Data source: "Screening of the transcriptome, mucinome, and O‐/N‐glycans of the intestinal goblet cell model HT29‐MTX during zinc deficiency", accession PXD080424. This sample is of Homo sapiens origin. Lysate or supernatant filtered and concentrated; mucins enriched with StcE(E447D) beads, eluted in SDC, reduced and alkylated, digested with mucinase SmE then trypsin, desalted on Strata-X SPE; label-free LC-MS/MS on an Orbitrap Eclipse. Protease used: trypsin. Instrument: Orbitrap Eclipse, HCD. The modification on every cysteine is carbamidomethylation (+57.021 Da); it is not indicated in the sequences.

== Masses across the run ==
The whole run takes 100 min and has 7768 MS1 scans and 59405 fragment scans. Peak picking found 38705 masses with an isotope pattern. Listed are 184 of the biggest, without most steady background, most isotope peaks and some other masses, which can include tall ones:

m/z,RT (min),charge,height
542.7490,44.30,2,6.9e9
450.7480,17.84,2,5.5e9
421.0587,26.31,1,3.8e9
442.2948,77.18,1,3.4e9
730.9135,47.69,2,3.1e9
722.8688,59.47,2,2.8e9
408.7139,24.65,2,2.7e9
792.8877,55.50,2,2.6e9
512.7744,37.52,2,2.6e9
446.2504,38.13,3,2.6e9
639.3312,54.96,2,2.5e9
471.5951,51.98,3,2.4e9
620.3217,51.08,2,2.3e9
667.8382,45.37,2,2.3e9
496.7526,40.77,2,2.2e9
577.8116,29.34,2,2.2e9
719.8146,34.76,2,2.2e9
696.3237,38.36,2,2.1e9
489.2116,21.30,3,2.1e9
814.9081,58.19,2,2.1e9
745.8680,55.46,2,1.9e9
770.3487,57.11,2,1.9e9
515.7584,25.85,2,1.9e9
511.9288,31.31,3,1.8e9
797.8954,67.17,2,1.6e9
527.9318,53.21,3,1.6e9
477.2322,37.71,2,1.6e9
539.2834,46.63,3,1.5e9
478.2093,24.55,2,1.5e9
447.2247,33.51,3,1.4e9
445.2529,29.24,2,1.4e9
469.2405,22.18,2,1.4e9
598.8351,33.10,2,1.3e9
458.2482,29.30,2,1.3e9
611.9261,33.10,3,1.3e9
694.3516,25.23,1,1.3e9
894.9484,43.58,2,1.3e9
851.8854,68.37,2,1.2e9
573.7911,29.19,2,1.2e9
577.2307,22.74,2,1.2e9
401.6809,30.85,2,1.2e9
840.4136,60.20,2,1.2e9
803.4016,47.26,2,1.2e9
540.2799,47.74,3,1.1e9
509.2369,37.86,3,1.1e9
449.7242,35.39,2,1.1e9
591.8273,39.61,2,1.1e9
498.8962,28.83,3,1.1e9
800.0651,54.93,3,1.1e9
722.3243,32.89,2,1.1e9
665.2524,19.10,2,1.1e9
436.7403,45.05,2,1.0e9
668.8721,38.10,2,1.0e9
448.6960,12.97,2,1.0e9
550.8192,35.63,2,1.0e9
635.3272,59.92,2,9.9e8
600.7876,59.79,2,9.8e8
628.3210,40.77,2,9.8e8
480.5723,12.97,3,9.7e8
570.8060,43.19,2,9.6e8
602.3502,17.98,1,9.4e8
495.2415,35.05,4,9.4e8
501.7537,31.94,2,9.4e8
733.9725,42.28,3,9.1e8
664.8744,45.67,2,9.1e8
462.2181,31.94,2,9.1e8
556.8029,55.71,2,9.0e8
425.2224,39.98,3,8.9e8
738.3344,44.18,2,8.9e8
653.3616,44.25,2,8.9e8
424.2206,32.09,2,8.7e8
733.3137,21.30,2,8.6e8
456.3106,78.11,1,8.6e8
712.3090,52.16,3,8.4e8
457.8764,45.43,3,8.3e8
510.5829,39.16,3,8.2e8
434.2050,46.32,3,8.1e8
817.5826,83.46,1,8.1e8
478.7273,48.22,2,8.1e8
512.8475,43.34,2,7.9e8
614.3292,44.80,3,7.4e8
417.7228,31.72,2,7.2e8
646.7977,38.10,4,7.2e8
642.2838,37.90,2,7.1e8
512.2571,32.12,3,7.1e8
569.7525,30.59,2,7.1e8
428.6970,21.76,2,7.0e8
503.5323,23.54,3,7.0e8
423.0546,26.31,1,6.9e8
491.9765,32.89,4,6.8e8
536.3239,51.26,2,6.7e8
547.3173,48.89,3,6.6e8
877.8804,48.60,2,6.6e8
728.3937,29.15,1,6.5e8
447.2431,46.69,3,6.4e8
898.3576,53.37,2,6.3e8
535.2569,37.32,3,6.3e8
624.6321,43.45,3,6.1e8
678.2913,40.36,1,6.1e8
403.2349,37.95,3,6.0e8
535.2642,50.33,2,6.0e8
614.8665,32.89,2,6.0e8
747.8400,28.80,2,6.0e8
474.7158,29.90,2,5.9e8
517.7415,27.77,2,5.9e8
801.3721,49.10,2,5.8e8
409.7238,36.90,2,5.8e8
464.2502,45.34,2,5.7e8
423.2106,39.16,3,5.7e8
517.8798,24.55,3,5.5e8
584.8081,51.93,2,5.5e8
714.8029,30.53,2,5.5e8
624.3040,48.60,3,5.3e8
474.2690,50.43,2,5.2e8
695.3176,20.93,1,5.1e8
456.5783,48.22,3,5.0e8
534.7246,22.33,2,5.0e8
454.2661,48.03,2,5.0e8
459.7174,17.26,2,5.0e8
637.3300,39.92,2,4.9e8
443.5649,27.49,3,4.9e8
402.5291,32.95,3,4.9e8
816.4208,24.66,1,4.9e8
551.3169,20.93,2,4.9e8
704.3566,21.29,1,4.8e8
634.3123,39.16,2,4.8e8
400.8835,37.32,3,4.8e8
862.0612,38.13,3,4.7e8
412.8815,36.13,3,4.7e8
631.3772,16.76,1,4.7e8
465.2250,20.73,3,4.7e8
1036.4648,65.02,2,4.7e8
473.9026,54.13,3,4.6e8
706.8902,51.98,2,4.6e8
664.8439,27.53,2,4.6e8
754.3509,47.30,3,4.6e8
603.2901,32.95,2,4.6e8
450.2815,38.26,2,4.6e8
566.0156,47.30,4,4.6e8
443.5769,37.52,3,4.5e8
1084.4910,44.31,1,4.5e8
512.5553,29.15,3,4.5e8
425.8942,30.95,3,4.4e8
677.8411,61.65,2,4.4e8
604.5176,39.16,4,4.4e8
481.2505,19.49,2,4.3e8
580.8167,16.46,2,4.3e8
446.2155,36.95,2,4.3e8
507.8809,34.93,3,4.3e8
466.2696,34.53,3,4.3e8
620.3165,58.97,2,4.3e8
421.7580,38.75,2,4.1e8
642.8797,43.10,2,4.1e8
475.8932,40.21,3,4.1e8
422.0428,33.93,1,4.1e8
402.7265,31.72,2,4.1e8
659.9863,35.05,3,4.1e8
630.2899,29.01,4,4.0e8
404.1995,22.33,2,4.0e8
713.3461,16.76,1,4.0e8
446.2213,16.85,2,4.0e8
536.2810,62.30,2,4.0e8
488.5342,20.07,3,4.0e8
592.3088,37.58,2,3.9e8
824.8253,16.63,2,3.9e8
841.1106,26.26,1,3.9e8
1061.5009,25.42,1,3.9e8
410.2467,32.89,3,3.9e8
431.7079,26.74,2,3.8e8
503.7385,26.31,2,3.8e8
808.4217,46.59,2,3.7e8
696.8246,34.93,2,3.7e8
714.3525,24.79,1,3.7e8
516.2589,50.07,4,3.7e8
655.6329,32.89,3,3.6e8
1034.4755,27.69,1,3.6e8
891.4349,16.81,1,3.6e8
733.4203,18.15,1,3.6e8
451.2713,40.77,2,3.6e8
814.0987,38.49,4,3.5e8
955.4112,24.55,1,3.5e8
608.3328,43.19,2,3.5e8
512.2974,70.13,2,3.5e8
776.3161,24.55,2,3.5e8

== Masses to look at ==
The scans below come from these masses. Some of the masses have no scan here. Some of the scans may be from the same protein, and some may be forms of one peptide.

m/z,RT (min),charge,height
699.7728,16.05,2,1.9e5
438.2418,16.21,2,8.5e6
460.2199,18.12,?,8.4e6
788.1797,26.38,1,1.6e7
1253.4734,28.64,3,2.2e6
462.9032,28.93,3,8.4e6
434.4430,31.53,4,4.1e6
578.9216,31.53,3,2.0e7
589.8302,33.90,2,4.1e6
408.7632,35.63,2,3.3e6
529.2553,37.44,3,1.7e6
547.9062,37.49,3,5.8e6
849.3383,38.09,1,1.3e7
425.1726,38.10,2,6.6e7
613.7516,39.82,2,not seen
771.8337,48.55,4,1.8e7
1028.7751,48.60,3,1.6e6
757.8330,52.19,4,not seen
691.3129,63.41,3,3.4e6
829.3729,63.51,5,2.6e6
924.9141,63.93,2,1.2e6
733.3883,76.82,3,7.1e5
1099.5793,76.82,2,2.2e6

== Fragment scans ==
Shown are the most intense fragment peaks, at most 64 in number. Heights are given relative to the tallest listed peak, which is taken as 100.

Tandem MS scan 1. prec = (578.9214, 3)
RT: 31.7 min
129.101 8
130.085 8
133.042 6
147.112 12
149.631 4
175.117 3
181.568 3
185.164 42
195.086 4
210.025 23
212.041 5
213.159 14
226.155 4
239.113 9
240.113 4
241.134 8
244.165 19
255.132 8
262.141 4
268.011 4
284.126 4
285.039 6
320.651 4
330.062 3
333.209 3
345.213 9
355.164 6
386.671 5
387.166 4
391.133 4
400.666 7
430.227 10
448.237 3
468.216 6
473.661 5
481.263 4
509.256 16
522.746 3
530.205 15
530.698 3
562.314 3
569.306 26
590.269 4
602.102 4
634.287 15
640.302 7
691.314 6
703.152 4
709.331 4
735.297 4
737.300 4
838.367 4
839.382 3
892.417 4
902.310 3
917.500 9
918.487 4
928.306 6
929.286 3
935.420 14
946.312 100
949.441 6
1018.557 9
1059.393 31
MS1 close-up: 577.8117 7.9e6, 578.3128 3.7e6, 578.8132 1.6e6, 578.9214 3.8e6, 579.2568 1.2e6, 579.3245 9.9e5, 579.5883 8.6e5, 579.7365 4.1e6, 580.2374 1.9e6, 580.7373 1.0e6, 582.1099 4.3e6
Fragment assignments: y1 +K = 147.112; y2 +D = 262.141; y4 +PA = 430.227; y5 +C = 590.269; y6 +T = 691.314; y7 +F = 838.367; y8 +P = 935.420; y8++ = 468.216; y14++ = 839.382; b5 = 509.256; b5++ = 255.132; b6 +M = 640.302; b6++ = 320.651; b7++ +C = 400.666; b13++ = 737.300; y1-H2O = 129.101; y1-NH3 = 130.085; a5 = 481.263; imm C(cam) = 133.042
Best candidate: GRTGHMCPFTCPADK
How sure: 99%

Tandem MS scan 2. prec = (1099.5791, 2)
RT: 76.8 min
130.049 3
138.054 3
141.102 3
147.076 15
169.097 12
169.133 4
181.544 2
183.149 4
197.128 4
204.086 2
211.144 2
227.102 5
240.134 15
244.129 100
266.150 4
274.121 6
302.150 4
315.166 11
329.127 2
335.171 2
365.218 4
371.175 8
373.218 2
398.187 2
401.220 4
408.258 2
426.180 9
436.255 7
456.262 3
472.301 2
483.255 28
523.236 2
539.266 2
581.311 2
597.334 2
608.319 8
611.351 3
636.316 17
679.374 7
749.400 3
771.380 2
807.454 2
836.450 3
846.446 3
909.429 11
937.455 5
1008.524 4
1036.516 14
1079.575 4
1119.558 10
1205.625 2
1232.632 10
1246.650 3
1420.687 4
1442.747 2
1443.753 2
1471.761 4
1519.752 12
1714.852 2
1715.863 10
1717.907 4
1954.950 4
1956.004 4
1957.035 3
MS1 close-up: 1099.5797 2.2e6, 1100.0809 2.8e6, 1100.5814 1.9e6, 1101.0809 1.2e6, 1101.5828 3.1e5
Fragment assignments: y1 +Q = 147.076; y2 +P = 244.129; y3 +A = 315.166; y5 +PA = 483.255; y7 +PV = 679.374; y11 = 1079.575; b2 +LC = 274.121; b3 +P = 371.175; b5 +LP = 581.311; b7 +PA = 749.400; b8 +C = 909.429; b10 +PL = 1119.558; b13 +PGF = 1420.687; b14 +V = 1519.752; y1-NH3 = 130.049; y2-NH3 = 227.102; internal-PA-CO = 141.102; internal-PA = 169.097; internal-VP-CO = 169.133; internal-PL-CO = 183.149; internal-VP = 197.128; internal-PL = 211.144; internal-PAA = 240.134; internal-PPA = 266.150; internal-PGF = 302.150; internal-PAC = 329.127; internal-PLPG = 365.218; internal-PPAC = 426.180; internal-PVPAA = 436.255; internal-PACPL = 539.266; internal-PGFVPV = 597.334; internal-PLPGFV = 611.351; internal-PLPPAC = 636.316
Best candidate: LCPLPPACPLPGFVPVPAAPQ
How sure: 99%

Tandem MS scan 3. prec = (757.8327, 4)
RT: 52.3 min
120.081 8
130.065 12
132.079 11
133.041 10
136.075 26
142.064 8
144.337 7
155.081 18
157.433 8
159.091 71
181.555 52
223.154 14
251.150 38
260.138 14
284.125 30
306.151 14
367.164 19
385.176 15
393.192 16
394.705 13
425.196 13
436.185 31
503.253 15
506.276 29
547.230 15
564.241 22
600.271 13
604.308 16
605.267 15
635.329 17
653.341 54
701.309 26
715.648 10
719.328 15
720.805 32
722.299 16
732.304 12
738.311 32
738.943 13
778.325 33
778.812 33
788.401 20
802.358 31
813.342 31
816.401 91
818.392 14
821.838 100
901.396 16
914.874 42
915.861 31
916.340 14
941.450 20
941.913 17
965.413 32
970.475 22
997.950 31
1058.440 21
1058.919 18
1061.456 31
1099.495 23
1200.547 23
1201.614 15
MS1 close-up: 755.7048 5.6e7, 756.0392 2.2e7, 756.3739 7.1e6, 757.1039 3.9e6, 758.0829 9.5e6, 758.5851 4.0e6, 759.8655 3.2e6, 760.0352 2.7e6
Fragment assignments: y3 +CEK = 436.185; y4 +Q = 564.241; y5 +H = 701.309; y6 +T = 802.358; y8 +CV = 1061.456; y12++ = 720.805; y13++ +D = 778.325; y14++ +S = 821.838; y15++ +W = 914.874; y16++ +T = 965.413; y18++ +GE = 1058.440; y19+++ +P = 738.311; b4 = 393.192; b5 +L = 506.276; b6 +F = 653.341; b7 +Y = 816.401; b9 +PG = 970.475; b11 +ET = 1200.547; b6-H2O = 635.329; internal-PG = 155.081; internal-HL-CO = 223.154; internal-HL = 251.150; internal-PGE = 284.125; imm F = 120.081; imm C(cam) = 133.041; imm Y = 136.075; imm W = 159.091
Best candidate: SPAHLFYPGETWSDAGNHCVTHQCEK
How sure: 99%

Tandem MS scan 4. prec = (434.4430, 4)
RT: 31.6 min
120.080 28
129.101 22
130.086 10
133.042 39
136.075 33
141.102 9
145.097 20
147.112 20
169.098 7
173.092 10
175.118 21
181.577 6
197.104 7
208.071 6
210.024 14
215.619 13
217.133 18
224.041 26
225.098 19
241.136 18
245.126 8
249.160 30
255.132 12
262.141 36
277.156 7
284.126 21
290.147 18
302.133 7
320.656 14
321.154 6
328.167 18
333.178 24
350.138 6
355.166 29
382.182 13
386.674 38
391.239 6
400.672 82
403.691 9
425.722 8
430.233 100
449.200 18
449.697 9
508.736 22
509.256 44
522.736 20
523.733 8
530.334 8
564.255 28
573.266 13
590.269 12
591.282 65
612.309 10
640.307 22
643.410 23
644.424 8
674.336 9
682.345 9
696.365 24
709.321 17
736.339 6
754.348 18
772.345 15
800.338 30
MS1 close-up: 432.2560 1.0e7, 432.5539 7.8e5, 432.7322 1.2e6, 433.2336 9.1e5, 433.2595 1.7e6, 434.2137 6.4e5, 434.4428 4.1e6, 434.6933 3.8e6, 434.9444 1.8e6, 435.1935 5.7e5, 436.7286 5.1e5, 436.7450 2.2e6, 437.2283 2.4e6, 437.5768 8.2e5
Same neutral mass as scan 1, in a different charge state and at about the same time. Shared peaks include that scan's b5++, b6, b6++, b7++, y1, y2, y4 and y5.
Fragment assignments: y1 +K = 147.112; y2 +D = 262.141; y3 +A = 333.178; y4 +P = 430.233; y4++ = 215.619; y5 +C = 590.269; b5 = 509.256; b5++ = 255.132; b6 +M = 640.307; b6++ = 320.656; b7 +C = 800.338; b7++ = 400.672; b8++ +P = 449.200; b9++ +F = 522.736; b10++ +T = 573.266; y1-NH3 = 130.086; b2-NH3 = 197.104; b4-NH3 = 355.166; b10-H2O++ = 564.255; a6 = 612.309; a7 = 772.345; internal-PA-CO = 141.102; internal-PA = 169.098; internal-PAD = 284.126; imm F = 120.080; imm C(cam) = 133.042
Best candidate: GRTGHMCPFTCPADK
How sure: 99%

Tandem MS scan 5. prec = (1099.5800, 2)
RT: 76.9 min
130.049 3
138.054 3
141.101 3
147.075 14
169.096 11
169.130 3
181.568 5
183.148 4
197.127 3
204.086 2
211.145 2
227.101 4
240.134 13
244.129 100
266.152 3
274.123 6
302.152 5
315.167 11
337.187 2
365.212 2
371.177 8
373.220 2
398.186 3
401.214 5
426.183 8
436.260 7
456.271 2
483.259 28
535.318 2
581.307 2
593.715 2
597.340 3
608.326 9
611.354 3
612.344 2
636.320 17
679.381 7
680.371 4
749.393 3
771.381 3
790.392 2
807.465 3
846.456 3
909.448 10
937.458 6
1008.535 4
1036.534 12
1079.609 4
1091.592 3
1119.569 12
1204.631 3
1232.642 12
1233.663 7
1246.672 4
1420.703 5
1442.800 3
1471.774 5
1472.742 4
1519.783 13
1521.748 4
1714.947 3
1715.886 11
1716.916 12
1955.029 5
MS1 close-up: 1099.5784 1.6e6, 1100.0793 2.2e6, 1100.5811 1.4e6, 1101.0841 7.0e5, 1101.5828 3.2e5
The same precursor as scan 2 and at about the same time. Recurring here: that scan's b10, b13, b14, y1, y2, y3, y5 and y7.
Fragment assignments: y1 +Q = 147.075; y2 +P = 244.129; y3 +A = 315.167; y5 +PA = 483.259; y7 +PV = 679.381; y11 = 1079.609; b2 +LC = 274.123; b3 +P = 371.177; b5 +LP = 581.307; b7 +PA = 749.393; b8 +C = 909.448; b10 +PL = 1119.569; b13 +PGF = 1420.703; b14 +V = 1519.783; b16 +PV = 1715.886; b19 +PAA = 1955.029; y1-NH3 = 130.049; y2-NH3 = 227.101; internal-PA-CO = 141.101; internal-PA = 169.096; internal-PL-CO = 183.148; internal-VP = 197.127; internal-PL = 211.145; internal-PAA = 240.134; internal-PPA = 266.152; internal-PGF = 302.152; internal-PAAP = 337.187; internal-PPAC = 426.183; internal-PGFVPV = 597.340; internal-PLPGFV = 611.354; internal-PLPPAC = 636.320
Best candidate: LCPLPPACPLPGFVPVPAAPQ
How sure: 99%

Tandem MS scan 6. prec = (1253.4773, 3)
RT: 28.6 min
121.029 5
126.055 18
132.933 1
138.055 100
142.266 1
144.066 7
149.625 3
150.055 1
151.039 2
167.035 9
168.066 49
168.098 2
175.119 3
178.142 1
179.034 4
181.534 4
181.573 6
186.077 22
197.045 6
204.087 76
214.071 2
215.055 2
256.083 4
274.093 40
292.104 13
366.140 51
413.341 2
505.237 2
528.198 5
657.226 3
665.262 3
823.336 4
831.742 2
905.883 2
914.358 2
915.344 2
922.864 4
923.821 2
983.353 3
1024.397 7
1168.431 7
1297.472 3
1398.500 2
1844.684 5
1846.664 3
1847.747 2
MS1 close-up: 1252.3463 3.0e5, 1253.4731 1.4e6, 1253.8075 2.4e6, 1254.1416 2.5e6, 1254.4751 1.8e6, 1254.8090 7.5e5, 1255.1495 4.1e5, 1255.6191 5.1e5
Fragment assignments: y1 +R = 175.119; y4 +TND = 505.237; y5 +C = 665.262; y7 +GT = 823.336; y8 +C = 983.353; y10 +GQ = 1168.431; y11 +E = 1297.472; HexNAc fragment = 138.055; HexNAc fragment = 144.066; HexNAc-2H2O = 168.066; HexNAc-H2O = 186.077; HexNAc = 204.087; NeuAc-H2O = 274.093; NeuAc = 292.104; HexHexNAc = 366.140; Hex2HexNAc = 528.198; HexHexNAcNeuAc = 657.226; Y0++ = 922.864; Y1++ = 1024.397
Best candidate: FAN[Glycan:HexNAc4Hex5NeuAc1]NTEGQCGTCTNDR
How sure: 90%

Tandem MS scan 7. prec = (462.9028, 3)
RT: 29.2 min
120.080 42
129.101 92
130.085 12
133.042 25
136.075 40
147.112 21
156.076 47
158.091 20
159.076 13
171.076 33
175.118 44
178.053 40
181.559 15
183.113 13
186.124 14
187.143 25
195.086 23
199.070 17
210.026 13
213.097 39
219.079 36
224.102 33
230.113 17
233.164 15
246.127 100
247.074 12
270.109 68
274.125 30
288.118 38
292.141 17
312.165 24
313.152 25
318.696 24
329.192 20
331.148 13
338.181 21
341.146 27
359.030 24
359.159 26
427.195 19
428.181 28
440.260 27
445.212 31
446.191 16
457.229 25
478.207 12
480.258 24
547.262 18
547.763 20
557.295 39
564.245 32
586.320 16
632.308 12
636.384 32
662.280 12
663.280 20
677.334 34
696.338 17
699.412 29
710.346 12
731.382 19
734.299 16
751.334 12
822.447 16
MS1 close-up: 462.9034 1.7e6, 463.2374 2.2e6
Fragment assignments: y1 +H = 156.076; y2 +G = 213.097; y3 +V = 312.165; y4 +K = 440.260; y6 +PV = 636.384; y6++ = 318.696; y8 +GE = 822.447; y9++ +H = 480.258; y11++ +GP = 557.295; b2 +CL = 274.125; b3 +G = 331.148; y2-H2O = 195.086; a1 = 133.042; a2 = 246.127; precursor-NH3+++ = 457.229; internal-GPH = 292.141
Best candidate: CLGPHGEPVKVGH
How sure: 99%

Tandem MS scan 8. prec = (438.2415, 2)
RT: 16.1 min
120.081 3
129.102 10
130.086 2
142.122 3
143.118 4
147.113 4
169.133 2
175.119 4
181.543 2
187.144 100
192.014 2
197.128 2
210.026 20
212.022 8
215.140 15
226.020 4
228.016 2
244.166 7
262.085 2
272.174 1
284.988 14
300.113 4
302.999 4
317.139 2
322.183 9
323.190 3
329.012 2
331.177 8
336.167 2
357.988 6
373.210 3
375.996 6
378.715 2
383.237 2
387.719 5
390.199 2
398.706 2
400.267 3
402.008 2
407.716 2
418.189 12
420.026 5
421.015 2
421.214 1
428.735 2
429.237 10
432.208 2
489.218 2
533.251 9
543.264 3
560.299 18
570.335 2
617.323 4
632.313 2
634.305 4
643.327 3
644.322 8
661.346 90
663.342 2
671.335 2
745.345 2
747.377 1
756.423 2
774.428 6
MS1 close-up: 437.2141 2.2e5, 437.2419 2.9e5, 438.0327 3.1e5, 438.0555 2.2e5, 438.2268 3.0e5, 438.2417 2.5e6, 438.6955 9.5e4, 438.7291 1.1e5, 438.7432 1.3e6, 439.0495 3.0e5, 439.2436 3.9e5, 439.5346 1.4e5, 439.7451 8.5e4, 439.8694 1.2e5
Fragment assignments: y1 +K = 147.113; y2 +P = 244.166; y3 +R = 400.267; y4 +C = 560.299; y5 +T = 661.346; y5++ = 331.177; y6 +L = 774.428; y6++ = 387.719; b2 +TL = 215.140; y1-H2O = 129.102; y1-NH3 = 130.086; y3-NH3 = 383.237; y5-NH3 = 644.322; y6-H2O = 756.423; y6-H2O++ = 378.715; b2-H2O = 197.128; a2 = 187.144; precursor-H2O++ = 429.237; internal-TC = 262.085; internal-CR = 317.139; internal-TCR = 418.189
Best candidate: TLTCRPK
How sure: 99%

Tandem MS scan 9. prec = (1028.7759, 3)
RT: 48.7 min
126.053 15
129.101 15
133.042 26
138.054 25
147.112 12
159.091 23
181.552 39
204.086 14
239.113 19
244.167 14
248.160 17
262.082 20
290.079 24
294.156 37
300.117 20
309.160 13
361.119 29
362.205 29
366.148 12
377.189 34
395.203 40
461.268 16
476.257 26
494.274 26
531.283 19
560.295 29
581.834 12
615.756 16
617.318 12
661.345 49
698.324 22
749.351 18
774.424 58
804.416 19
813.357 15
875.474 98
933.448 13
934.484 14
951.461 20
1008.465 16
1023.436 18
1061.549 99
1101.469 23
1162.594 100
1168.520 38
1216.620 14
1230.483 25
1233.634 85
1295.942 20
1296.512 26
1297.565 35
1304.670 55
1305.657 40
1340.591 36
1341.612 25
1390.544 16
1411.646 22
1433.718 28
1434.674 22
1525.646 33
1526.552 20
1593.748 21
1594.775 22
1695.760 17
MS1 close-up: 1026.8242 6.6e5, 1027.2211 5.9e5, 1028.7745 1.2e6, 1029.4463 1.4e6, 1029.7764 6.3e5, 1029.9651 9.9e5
Compared with scan 8, this peptide measures about 2208.84 Da heavier. The peaks in common include that scan's y1, y2, y4, y5 and y6.
Fragment assignments: y1 +K = 147.112; y2 +P = 244.167; y4 +CR = 560.295; y5 +T = 661.345; y6 +L = 774.424; y7 +T = 875.474; y8 +W = 1061.549; y8++ = 531.283; y9 +T = 1162.594; y10 +A = 1233.634; y10++ = 617.318; y11 +A = 1304.670; y12 +E = 1433.718; y13 +C = 1593.748; b3 +VGH = 294.156; b4 +T = 395.203; b5 +V = 494.274; b7 +GM[Oxidation] = 698.324; b8 +D = 813.357; b11 +CQE = 1230.483; b11++ = 615.756; b12 +C = 1390.544; y10-NH3 = 1216.620; b4-H2O = 377.189; b5-H2O = 476.257; b8-CH4SO = 749.351; a2 = 129.101; internal-HT = 239.113; internal-EC = 290.079; internal-CEA = 361.119; imm C(cam) = 133.042; imm W = 159.091
Best candidate: VGHTVGM[Oxidation]DCQECTCEAATWTLTCRPK
How sure: 99%

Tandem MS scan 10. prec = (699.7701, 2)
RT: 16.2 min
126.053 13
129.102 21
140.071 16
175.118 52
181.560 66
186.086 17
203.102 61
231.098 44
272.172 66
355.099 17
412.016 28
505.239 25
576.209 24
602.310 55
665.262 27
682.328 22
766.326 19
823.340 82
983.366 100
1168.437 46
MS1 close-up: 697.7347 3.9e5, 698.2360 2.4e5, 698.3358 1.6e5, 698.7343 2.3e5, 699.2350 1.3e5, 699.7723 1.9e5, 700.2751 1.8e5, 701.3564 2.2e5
Fragment assignments: y1 +R = 175.118; y4 +TND = 505.239; y5 +C = 665.262; y6 +T = 766.326; y7 +G = 823.340; y8 +C = 983.366; y10 +GQ = 1168.437; b2 +TE = 231.098; b5 +GQC = 576.209; a2 = 203.102; internal-GQ = 186.086
Best candidate: TEGQCGTCTNDR
How sure: 99%

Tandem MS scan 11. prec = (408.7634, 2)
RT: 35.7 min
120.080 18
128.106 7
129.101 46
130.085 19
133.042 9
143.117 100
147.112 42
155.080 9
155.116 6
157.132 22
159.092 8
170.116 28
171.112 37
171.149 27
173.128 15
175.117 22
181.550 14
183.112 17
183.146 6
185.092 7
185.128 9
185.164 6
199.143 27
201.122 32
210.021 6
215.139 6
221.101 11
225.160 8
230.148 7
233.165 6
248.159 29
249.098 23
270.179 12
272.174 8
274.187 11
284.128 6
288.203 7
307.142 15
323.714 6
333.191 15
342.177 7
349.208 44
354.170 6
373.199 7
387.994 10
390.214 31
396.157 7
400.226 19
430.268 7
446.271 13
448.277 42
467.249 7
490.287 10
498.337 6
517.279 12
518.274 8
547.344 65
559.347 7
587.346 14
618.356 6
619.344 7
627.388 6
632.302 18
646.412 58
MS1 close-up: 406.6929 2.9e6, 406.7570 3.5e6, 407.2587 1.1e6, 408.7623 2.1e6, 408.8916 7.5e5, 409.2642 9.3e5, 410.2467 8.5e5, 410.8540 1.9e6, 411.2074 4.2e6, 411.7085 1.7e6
Fragment assignments: y1 +K = 147.112; y2 +T = 248.159; y3 +T = 349.208; y4 +V = 448.277; y5 +V = 547.344; y6 +V = 646.412; y6++ = 323.714; b2 +GL = 171.112; b3 +V = 270.179; y1-H2O = 129.101; y1-NH3 = 130.085; y2-H2O = 230.148; y4-H2O = 430.268; a2 = 143.117; internal-VV-CO = 171.149; internal-VT-CO = 173.128; internal-VT-H2O = 183.112; internal-VV = 199.143; internal-VT = 201.122
Best candidate: GLVVVTTK
How sure: 99%

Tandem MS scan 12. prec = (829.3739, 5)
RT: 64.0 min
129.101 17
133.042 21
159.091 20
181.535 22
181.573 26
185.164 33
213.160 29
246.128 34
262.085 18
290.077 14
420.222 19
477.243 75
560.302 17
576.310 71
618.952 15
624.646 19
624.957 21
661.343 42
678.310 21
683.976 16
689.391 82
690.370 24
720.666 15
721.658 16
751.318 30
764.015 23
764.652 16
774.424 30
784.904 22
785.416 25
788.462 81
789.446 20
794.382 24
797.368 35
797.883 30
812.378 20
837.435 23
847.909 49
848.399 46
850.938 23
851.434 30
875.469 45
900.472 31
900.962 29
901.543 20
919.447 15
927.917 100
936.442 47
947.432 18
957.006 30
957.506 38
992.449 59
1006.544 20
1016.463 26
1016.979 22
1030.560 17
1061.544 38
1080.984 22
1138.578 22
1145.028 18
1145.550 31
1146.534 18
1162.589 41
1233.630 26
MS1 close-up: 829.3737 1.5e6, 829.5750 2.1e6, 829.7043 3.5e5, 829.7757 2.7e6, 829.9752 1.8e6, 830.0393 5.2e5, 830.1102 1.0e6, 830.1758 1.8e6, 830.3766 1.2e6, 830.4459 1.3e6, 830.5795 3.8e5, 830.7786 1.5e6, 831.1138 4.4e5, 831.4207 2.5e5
Against scan 8, this peptide measures about 3267.36 Da heavier. Shared peaks include scan 8's y4, y5 and y6.
Fragment assignments: y4 = 560.302; y5 +T = 661.343; y6 +L = 774.424; y7 +T = 875.469; y8 +W = 1061.544; y9 +T = 1162.589; y10 +A = 1233.630; y13++ +CEA = 797.368; y14++ +T = 847.909; y15++ +C = 927.917; y15+++ = 618.952; y16++ +E = 992.449; b7 = 751.318; b9 +PV = 947.432; b15++ = 784.904; b18++ +GMD = 936.442; b18+++ = 624.646; b19++ +C = 1016.463; b20+++ +Q = 720.666; b21++ +E = 1145.028; y1-H2O = 129.101; a1 = 133.042; a2 = 246.128; a9 = 919.447; imm W = 159.091
Best candidate: CLGPHGEPVKVGHTVGMDCQECTCEAATWTLTCRPK
How sure: 90%

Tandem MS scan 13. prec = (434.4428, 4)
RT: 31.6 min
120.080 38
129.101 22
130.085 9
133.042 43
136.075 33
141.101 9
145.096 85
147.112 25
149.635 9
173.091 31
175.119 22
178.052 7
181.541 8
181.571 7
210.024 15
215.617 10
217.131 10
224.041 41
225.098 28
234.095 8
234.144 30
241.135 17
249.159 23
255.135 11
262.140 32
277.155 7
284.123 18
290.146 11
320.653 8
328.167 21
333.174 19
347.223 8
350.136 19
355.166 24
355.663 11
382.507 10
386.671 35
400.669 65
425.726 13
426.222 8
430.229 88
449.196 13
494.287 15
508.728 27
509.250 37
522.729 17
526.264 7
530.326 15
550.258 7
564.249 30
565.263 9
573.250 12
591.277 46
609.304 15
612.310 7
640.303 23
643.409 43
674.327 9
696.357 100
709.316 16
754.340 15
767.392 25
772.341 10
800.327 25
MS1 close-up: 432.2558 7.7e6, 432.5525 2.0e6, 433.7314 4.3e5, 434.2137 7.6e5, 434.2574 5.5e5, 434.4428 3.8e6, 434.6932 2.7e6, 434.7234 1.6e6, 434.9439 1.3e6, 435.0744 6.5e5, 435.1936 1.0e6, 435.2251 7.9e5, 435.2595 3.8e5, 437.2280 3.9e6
Same neutral mass as scan 1, at another charge and at about the same time. The peaks in common include that scan's b5, b5++, b6, b6++, b7++, y1, y2 and y4.
Fragment assignments: y1 +K = 147.112; y2 +D = 262.140; y3 +A = 333.174; y4 +P = 430.229; y4++ = 215.617; b5 = 509.250; b5++ = 255.135; b6 +M = 640.303; b6++ = 320.653; b7 +C = 800.327; b7++ = 400.669; b8++ +P = 449.196; b9++ +F = 522.729; b10++ +T = 573.250; b10+++ = 382.507; y1-H2O = 129.101; y1-NH3 = 130.085; b4-NH3 = 355.166; b10-H2O++ = 564.249; internal-PAD = 284.123; imm F = 120.080; imm C(cam) = 133.042
Best candidate: GRTGHMCPFTCPADK
How sure: 99%

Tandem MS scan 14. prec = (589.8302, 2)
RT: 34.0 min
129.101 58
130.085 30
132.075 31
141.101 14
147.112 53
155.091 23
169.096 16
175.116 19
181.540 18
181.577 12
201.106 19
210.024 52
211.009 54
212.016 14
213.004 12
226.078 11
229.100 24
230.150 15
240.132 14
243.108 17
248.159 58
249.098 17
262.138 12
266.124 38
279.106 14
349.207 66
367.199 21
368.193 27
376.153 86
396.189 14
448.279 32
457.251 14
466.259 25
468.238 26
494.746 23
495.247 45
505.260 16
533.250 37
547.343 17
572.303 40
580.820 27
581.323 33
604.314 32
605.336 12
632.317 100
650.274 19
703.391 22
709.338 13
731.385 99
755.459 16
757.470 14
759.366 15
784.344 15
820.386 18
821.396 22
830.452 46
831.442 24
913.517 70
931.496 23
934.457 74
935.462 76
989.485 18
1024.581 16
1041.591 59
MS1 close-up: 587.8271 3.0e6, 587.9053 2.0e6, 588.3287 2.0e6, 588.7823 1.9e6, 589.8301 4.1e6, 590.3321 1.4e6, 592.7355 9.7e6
Against scan 11, the neutral mass is about 362.13 Da heavier. The peaks in common include that scan's y1, y2, y3, y4 and y5. Shifted by that mass: that scan's b2 to 533.250 (b5 here), b3 to 632.317 (b6 here).
Fragment assignments: y1 +K = 147.112; y2 +T = 248.159; y3 +T = 349.207; y4 +V = 448.279; y5 +V = 547.343; y10 = 1041.591; b2 +HQ = 266.124; b5 +D[Dehydrated]GL = 533.250; b6 +V = 632.317; b7 +V = 731.385; b8 +V = 830.452; b9 +T = 931.496; b9++ = 466.259; y1-H2O = 129.101; y1-NH3 = 130.085; y2-H2O = 230.150; y10-NH3 = 1024.581; b2-NH3 = 249.098; b9-H2O++ = 457.251; a6 = 604.314; a7 = 703.391; precursor-H2O++ = 580.820; precursor-NH3++ = 581.323; internal-D[Dehydrated]GLV = 367.199; internal-QD[Dehydrated]GL = 396.189
Best candidate: HQD[Dehydrated]GLVVVTTK
How sure: 85%

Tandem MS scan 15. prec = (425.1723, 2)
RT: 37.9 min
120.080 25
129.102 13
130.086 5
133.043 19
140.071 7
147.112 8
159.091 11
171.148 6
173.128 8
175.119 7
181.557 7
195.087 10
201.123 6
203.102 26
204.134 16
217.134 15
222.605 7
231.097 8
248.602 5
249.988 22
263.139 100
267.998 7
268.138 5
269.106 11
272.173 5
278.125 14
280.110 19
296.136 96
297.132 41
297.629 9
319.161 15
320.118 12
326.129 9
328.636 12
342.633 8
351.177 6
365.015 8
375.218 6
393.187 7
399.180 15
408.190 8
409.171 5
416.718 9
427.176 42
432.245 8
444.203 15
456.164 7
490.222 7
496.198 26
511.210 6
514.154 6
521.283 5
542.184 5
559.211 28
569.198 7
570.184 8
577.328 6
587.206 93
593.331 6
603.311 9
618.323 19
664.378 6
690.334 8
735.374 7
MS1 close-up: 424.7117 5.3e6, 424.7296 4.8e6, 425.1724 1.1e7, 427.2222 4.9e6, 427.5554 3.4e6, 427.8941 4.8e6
Fragment assignments: y2 +PF = 263.139; b3 +TGH = 296.136; b4 +M = 427.176; b5 +C = 587.206; b6++ +P = 342.633; b3-H2O = 278.125; b5-H2O = 569.198; a3 = 268.138; a4 = 399.180; a5 = 559.211; internal-GH = 195.087; internal-HM = 269.106; internal-GHM = 326.129; imm F = 120.080; imm C(cam) = 133.043
Best candidate: TGHMCPF
How sure: 85%

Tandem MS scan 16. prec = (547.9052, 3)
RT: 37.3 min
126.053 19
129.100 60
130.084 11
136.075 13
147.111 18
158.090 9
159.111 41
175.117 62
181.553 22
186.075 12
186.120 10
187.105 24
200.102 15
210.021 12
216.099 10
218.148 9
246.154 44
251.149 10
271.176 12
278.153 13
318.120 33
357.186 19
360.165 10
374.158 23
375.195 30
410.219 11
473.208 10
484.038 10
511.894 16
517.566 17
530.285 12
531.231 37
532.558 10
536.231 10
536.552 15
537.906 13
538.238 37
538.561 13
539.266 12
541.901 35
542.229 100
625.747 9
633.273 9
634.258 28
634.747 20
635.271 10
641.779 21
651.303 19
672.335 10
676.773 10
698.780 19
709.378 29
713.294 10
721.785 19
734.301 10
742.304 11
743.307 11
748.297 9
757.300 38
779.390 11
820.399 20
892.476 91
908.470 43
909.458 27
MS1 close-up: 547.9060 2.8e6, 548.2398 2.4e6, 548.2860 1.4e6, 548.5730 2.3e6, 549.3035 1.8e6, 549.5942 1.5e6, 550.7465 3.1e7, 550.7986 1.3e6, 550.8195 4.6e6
Fragment assignments: y1 +R = 175.117; y2 +A = 246.154; y3 +E = 375.195; y11++ = 641.779; y12++ +C = 721.785; y13++ +A = 757.300; b3 +KAC = 360.165; b11++ = 634.258; b12++ +E = 698.780; b13++ +A = 734.301; y1-NH3 = 158.090; y3-H2O = 357.186; y11-NH3++ = 633.273; y13-H2O++ = 748.297; b11-NH3++ = 625.747; precursor-H2O+++ = 541.901; precursor-NH3+++ = 542.229
Best candidate: KACPPLSCSLDEAR, carrying a calcium ion in place of two protons (+37.947 Da) at an undetermined site
How sure: 30%

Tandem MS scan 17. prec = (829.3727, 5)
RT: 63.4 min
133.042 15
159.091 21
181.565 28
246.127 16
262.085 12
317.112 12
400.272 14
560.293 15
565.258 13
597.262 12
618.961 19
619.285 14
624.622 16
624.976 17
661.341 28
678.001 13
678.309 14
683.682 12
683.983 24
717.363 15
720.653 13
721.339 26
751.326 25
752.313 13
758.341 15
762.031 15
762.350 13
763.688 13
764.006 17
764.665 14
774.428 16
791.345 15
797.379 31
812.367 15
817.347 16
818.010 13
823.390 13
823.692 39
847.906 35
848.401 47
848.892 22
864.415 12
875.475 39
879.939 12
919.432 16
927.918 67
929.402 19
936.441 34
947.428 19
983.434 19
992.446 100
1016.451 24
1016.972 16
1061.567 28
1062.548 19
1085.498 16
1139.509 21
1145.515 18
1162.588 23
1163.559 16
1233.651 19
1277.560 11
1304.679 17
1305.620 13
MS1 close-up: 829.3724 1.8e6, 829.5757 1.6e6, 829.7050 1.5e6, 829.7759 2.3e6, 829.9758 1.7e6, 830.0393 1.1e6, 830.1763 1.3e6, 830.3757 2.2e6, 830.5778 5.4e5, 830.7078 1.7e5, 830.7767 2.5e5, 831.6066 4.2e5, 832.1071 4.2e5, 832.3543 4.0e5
Same precursor as scan 12. The peaks in common include that scan's y7, y8, y9, y10, y13++, y14++, y15++ and y16++.
Fragment assignments: y3 +RPK = 400.272; y4 +C = 560.293; y5 +T = 661.341; y6 +L = 774.428; y7 +T = 875.475; y8 +W = 1061.567; y9 +T = 1162.588; y10 +A = 1233.651; y11 +A = 1304.679; y12++ +E = 717.363; y13++ +C = 797.379; y14++ +T = 847.906; y15++ +C = 927.918; y16++ +E = 992.446; b5 = 565.258; b7 +GE = 751.326; b9 +PV = 947.428; b18++ = 936.441; b18+++ = 624.622; b19++ +C = 1016.451; b20+++ +Q = 720.653; b21+++ +E = 763.688; y16-H2O++ = 983.434; a1 = 133.042; a2 = 246.127; internal-CT = 262.085; imm W = 159.091; y14++ 13C = 848.401
Best candidate: CLGPHGEPVKVGHTVGMDCQECTCEAATWTLTCRPK
How sure: 99%

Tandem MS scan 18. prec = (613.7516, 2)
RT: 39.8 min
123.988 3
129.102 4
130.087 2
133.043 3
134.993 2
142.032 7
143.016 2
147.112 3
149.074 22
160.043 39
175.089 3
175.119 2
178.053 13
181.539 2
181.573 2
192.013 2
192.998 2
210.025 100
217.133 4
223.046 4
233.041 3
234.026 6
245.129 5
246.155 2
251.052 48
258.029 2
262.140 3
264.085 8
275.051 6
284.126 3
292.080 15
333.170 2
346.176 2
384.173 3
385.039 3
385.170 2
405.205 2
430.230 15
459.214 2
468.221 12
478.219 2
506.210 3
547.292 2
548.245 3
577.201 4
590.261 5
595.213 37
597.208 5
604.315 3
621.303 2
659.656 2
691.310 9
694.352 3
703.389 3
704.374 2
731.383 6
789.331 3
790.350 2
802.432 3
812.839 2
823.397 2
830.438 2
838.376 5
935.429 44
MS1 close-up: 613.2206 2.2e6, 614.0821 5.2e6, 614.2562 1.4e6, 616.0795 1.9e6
Relative to scan 13, this peptide measures about 508.25 Da lighter. Recurring here: scan 13's y1, y2 and y4. Moved by the same mass: scan 13's b7 to 292.080 (b2 here).
Fragment assignments: y1 +K = 147.112; y2 +D = 262.140; y4 +PA = 430.230; y5 +C = 590.261; y6 +T = 691.310; y7 +F = 838.376; y8 +P = 935.429; y8++ = 468.221; b2 +MC = 292.080; y1-H2O = 129.102; y1-NH3 = 130.087; y8-H2O++ = 459.214; a2 = 264.085; internal-PAD = 284.126; internal-PFT = 346.176; internal-CPFT = 506.210; imm C(cam) = 133.043
Best candidate: MCPFTCPADK
How sure: 99%

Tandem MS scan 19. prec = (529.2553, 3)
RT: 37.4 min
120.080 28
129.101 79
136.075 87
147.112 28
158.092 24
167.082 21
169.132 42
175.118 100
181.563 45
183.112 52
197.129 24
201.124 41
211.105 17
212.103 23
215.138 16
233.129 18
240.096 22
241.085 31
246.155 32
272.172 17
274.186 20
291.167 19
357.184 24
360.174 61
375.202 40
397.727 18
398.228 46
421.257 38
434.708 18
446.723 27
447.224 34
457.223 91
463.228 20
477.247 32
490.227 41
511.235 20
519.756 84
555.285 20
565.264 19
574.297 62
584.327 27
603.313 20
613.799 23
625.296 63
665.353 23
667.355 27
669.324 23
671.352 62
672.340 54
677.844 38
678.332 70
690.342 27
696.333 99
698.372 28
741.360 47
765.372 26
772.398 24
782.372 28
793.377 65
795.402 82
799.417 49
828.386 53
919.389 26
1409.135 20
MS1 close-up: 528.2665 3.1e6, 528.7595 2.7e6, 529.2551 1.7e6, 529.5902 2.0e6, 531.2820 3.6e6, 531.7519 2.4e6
Fragment assignments: y1 +R = 175.118; y2 +A = 246.155; y3 +E = 375.202; y4 +D = 490.227; y5 +L = 603.313; y6 +S = 690.342; y8 +S[Dehydrated]C = 919.389; y10++ +PL = 565.264; y11++ +P = 613.799; b3 +KAC = 360.174; b4 +P = 457.223; b6 +PL = 667.355; y1-NH3 = 158.092; y3-H2O = 357.184; y6-H2O = 672.340; b2-NH3 = 183.112; precursor++ = 793.377
Best candidate: KACPPLS[Dehydrated]CSLDEAR
How sure: 55%
Next best: KACPPLSCS[Dehydrated]LDEAR, probability 35%

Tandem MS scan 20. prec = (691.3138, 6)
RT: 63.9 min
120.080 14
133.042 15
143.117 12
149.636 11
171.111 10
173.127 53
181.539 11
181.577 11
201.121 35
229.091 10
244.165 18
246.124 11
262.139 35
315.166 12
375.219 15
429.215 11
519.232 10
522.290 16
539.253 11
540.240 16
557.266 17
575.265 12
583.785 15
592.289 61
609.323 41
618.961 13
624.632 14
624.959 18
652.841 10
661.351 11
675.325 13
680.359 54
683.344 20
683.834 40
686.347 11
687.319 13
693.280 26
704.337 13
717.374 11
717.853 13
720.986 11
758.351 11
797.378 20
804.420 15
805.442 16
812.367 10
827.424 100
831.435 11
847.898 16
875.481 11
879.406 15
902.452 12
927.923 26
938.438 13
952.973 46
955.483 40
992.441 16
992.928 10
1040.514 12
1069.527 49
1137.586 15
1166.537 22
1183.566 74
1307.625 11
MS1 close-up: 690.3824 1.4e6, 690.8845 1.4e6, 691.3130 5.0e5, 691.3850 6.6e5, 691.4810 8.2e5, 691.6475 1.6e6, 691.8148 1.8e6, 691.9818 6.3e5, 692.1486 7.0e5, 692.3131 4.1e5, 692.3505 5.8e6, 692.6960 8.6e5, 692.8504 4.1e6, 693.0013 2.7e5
The same neutral mass as scan 12, at another charge and at about the same time. The peaks in common include scan 12's b18+++, y5, y7, y13++, y14++, y15++ and y16++.
Fragment assignments: y2 +PK = 244.165; y5 +TCR = 661.351; y7 +TL = 875.481; y11++ = 652.841; y12++ +E = 717.374; y13++ +C = 797.378; y14++ +T = 847.898; y15++ +C = 927.923; y16++ +E = 992.441; b18+++ = 624.632; b16-H2O++ = 804.420; a1 = 133.042; a2 = 246.124
Best candidate: CLGPHGEPVKVGHTVGMDCQECTCEAATWTLTCRPK
How sure: 90%

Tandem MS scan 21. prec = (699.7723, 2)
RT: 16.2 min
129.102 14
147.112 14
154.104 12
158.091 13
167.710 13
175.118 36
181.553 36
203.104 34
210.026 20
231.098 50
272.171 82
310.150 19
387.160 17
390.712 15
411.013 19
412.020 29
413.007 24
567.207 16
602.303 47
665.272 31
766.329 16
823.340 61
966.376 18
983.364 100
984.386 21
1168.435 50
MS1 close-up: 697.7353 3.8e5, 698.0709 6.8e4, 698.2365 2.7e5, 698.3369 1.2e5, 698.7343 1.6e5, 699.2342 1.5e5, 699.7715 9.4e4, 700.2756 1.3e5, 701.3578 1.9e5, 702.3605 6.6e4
Same precursor as scan 10 and at about the same time. Recurring here: scan 10's b2, y1, y5, y6, y7, y8 and y10.
Fragment assignments: y1 +R = 175.118; y5 = 665.272; y6 +T = 766.329; y7 +G = 823.340; y8 +C = 983.364; y10 +GQ = 1168.435; b2 +TE = 231.098; y1-NH3 = 158.091; y3-NH3 = 387.160; a2 = 203.104
Best candidate: TEGQCGTCTNDR
How sure: 99%

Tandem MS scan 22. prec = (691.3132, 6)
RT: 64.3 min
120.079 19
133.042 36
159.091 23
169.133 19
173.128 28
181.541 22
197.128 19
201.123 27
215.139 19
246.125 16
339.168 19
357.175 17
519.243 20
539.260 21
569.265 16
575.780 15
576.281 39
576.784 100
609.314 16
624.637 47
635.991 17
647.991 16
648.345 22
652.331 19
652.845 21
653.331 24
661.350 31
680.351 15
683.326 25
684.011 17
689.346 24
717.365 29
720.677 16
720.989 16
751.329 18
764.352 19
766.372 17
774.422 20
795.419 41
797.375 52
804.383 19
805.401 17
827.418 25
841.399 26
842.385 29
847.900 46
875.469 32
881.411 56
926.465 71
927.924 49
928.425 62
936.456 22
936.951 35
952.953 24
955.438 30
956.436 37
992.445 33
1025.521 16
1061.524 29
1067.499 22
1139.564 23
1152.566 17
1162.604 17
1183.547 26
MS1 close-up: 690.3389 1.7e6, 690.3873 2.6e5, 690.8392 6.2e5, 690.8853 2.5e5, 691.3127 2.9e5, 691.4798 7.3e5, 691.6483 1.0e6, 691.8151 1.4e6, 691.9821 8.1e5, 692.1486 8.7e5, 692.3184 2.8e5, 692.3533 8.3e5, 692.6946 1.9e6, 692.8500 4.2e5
Same neutral mass as scan 12, in a different charge state and at about the same time. Shared peaks include scan 12's y5, y6, y7, y9, y13++, y14++, y15++ and y16++.
Fragment assignments: y5 = 661.350; y6 +L = 774.422; y7 +T = 875.469; y9 +TW = 1162.604; y11++ +AA = 652.845; y12++ +E = 717.365; y13++ +C = 797.375; y14++ +T = 847.900; y15++ +C = 927.924; y16++ +E = 992.445; b7 = 751.329; b18++ = 936.456; b18+++ = 624.637; b20+++ +CQ = 720.677; a1 = 133.042; a2 = 246.125; imm W = 159.091; y15++ 13C = 928.425; b18++ 13C = 936.951
Best candidate: CLGPHGEPVKVGHTVGMDCQECTCEAATWTLTCRPK
How sure: 90%

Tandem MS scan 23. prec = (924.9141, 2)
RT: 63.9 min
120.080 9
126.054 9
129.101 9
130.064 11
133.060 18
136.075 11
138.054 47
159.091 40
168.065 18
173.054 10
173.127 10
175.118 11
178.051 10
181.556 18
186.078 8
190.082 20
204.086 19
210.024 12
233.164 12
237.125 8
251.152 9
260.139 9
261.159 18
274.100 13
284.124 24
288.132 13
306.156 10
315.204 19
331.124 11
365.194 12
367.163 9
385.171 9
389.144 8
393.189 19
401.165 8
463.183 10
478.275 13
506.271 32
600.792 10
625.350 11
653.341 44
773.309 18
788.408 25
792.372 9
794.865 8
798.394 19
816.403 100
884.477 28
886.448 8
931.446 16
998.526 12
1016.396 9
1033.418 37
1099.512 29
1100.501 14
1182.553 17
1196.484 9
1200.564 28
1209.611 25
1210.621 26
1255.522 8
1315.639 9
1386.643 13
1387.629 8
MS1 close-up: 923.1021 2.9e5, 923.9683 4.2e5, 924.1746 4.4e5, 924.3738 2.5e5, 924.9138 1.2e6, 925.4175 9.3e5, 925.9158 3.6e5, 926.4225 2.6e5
Relative to scan 3, the neutral mass is about 1179.49 Da lighter. Shared peaks include that scan's b4, b5, b6, b7 and b11.
Fragment assignments: y1 +N = 133.060; y2 +G = 190.082; y5 +SDA = 463.183; y10 = 1033.418; y11 +Y = 1196.484; b4 = 393.189; b5 +L = 506.271; b6 +F = 653.341; b7 +Y = 816.403; b10 +PGE = 1099.512; b11 +T = 1200.564; b11++ = 600.792; b12 +W = 1386.643; b14++ +SD = 794.865; y2-NH3 = 173.054; y10-NH3 = 1016.396; b7-H2O = 798.394; b11-H2O = 1182.553; a4 = 365.194; a5 = 478.275; a7 = 788.408; internal-LF-CO = 233.164; internal-HL = 251.152; internal-TW-CO = 260.139; internal-LF = 261.159; internal-SDA = 274.100; internal-PGE = 284.124; internal-TW = 288.132; internal-PAH = 306.156; internal-SDAG = 331.124; internal-PGET = 385.171; internal-WSD = 389.144; imm F = 120.080; imm Y = 136.075; imm W = 159.091
Best candidate: SPAHLFYPGETWSDAGN
How sure: 99%

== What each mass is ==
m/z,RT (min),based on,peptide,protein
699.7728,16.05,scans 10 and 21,TEGQCGTCTNDR,MUC5AC
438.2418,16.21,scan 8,TLTCRPK,MUC5AC
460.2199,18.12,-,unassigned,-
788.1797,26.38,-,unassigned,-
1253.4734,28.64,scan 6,FAN[Glycan:HexNAc4Hex5NeuAc1]NTEGQCGTCTNDR,MUC5AC
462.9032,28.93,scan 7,CLGPHGEPVKVGH,MUC5AC
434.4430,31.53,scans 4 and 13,GRTGHMCPFTCPADK,MUC5AC
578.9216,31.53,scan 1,GRTGHMCPFTCPADK,MUC5AC
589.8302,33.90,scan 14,HQD[Dehydrated]GLVVVTTK,MUC5AC
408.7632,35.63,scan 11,GLVVVTTK,MUC5AC
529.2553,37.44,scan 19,KACPPLS[Dehydrated]CSLDEAR (site uncertain),MUC5AC
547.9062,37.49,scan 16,"KACPPLSCSLDEAR plus a calcium ion in place of two protons (+37.947 Da), site not determined (only a guess)","MUC5AC, if the peptide is right"
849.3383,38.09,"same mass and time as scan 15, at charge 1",TGHMCPF,MUC5AC
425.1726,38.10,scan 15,TGHMCPF,MUC5AC
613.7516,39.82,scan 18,MCPFTCPADK,MUC5AC
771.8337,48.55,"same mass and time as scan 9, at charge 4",VGHTVGM[Oxidation]DCQECTCEAATWTLTCRPK,MUC5AC
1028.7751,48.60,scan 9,VGHTVGM[Oxidation]DCQECTCEAATWTLTCRPK,MUC5AC
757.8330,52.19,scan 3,SPAHLFYPGETWSDAGNHCVTHQCEK,MUC5AC
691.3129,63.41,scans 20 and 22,CLGPHGEPVKVGHTVGMDCQECTCEAATWTLTCRPK,MUC5AC
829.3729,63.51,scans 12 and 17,CLGPHGEPVKVGHTVGMDCQECTCEAATWTLTCRPK,MUC5AC
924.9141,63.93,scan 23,SPAHLFYPGETWSDAGN,MUC5AC
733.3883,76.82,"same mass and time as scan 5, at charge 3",LCPLPPACPLPGFVPVPAAPQ,MUC5AC
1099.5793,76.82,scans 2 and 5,LCPLPPACPLPGFVPVPAAPQ,MUC5AC

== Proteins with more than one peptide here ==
- Scans 1, 2, 3, 4, 5, 6, 7, 8, 9, 10, 11, 12, 13, 14, 15, 17, 18, 19, 20, 21, 22 and 23: 15 peptides of Mucin-5AC (MUC5AC, P98088). These scans cover residues 5055-5070, 5206-5220, 5278-5334 and 5459-5509 of its 5654 residues. Scan 16 may belong here too.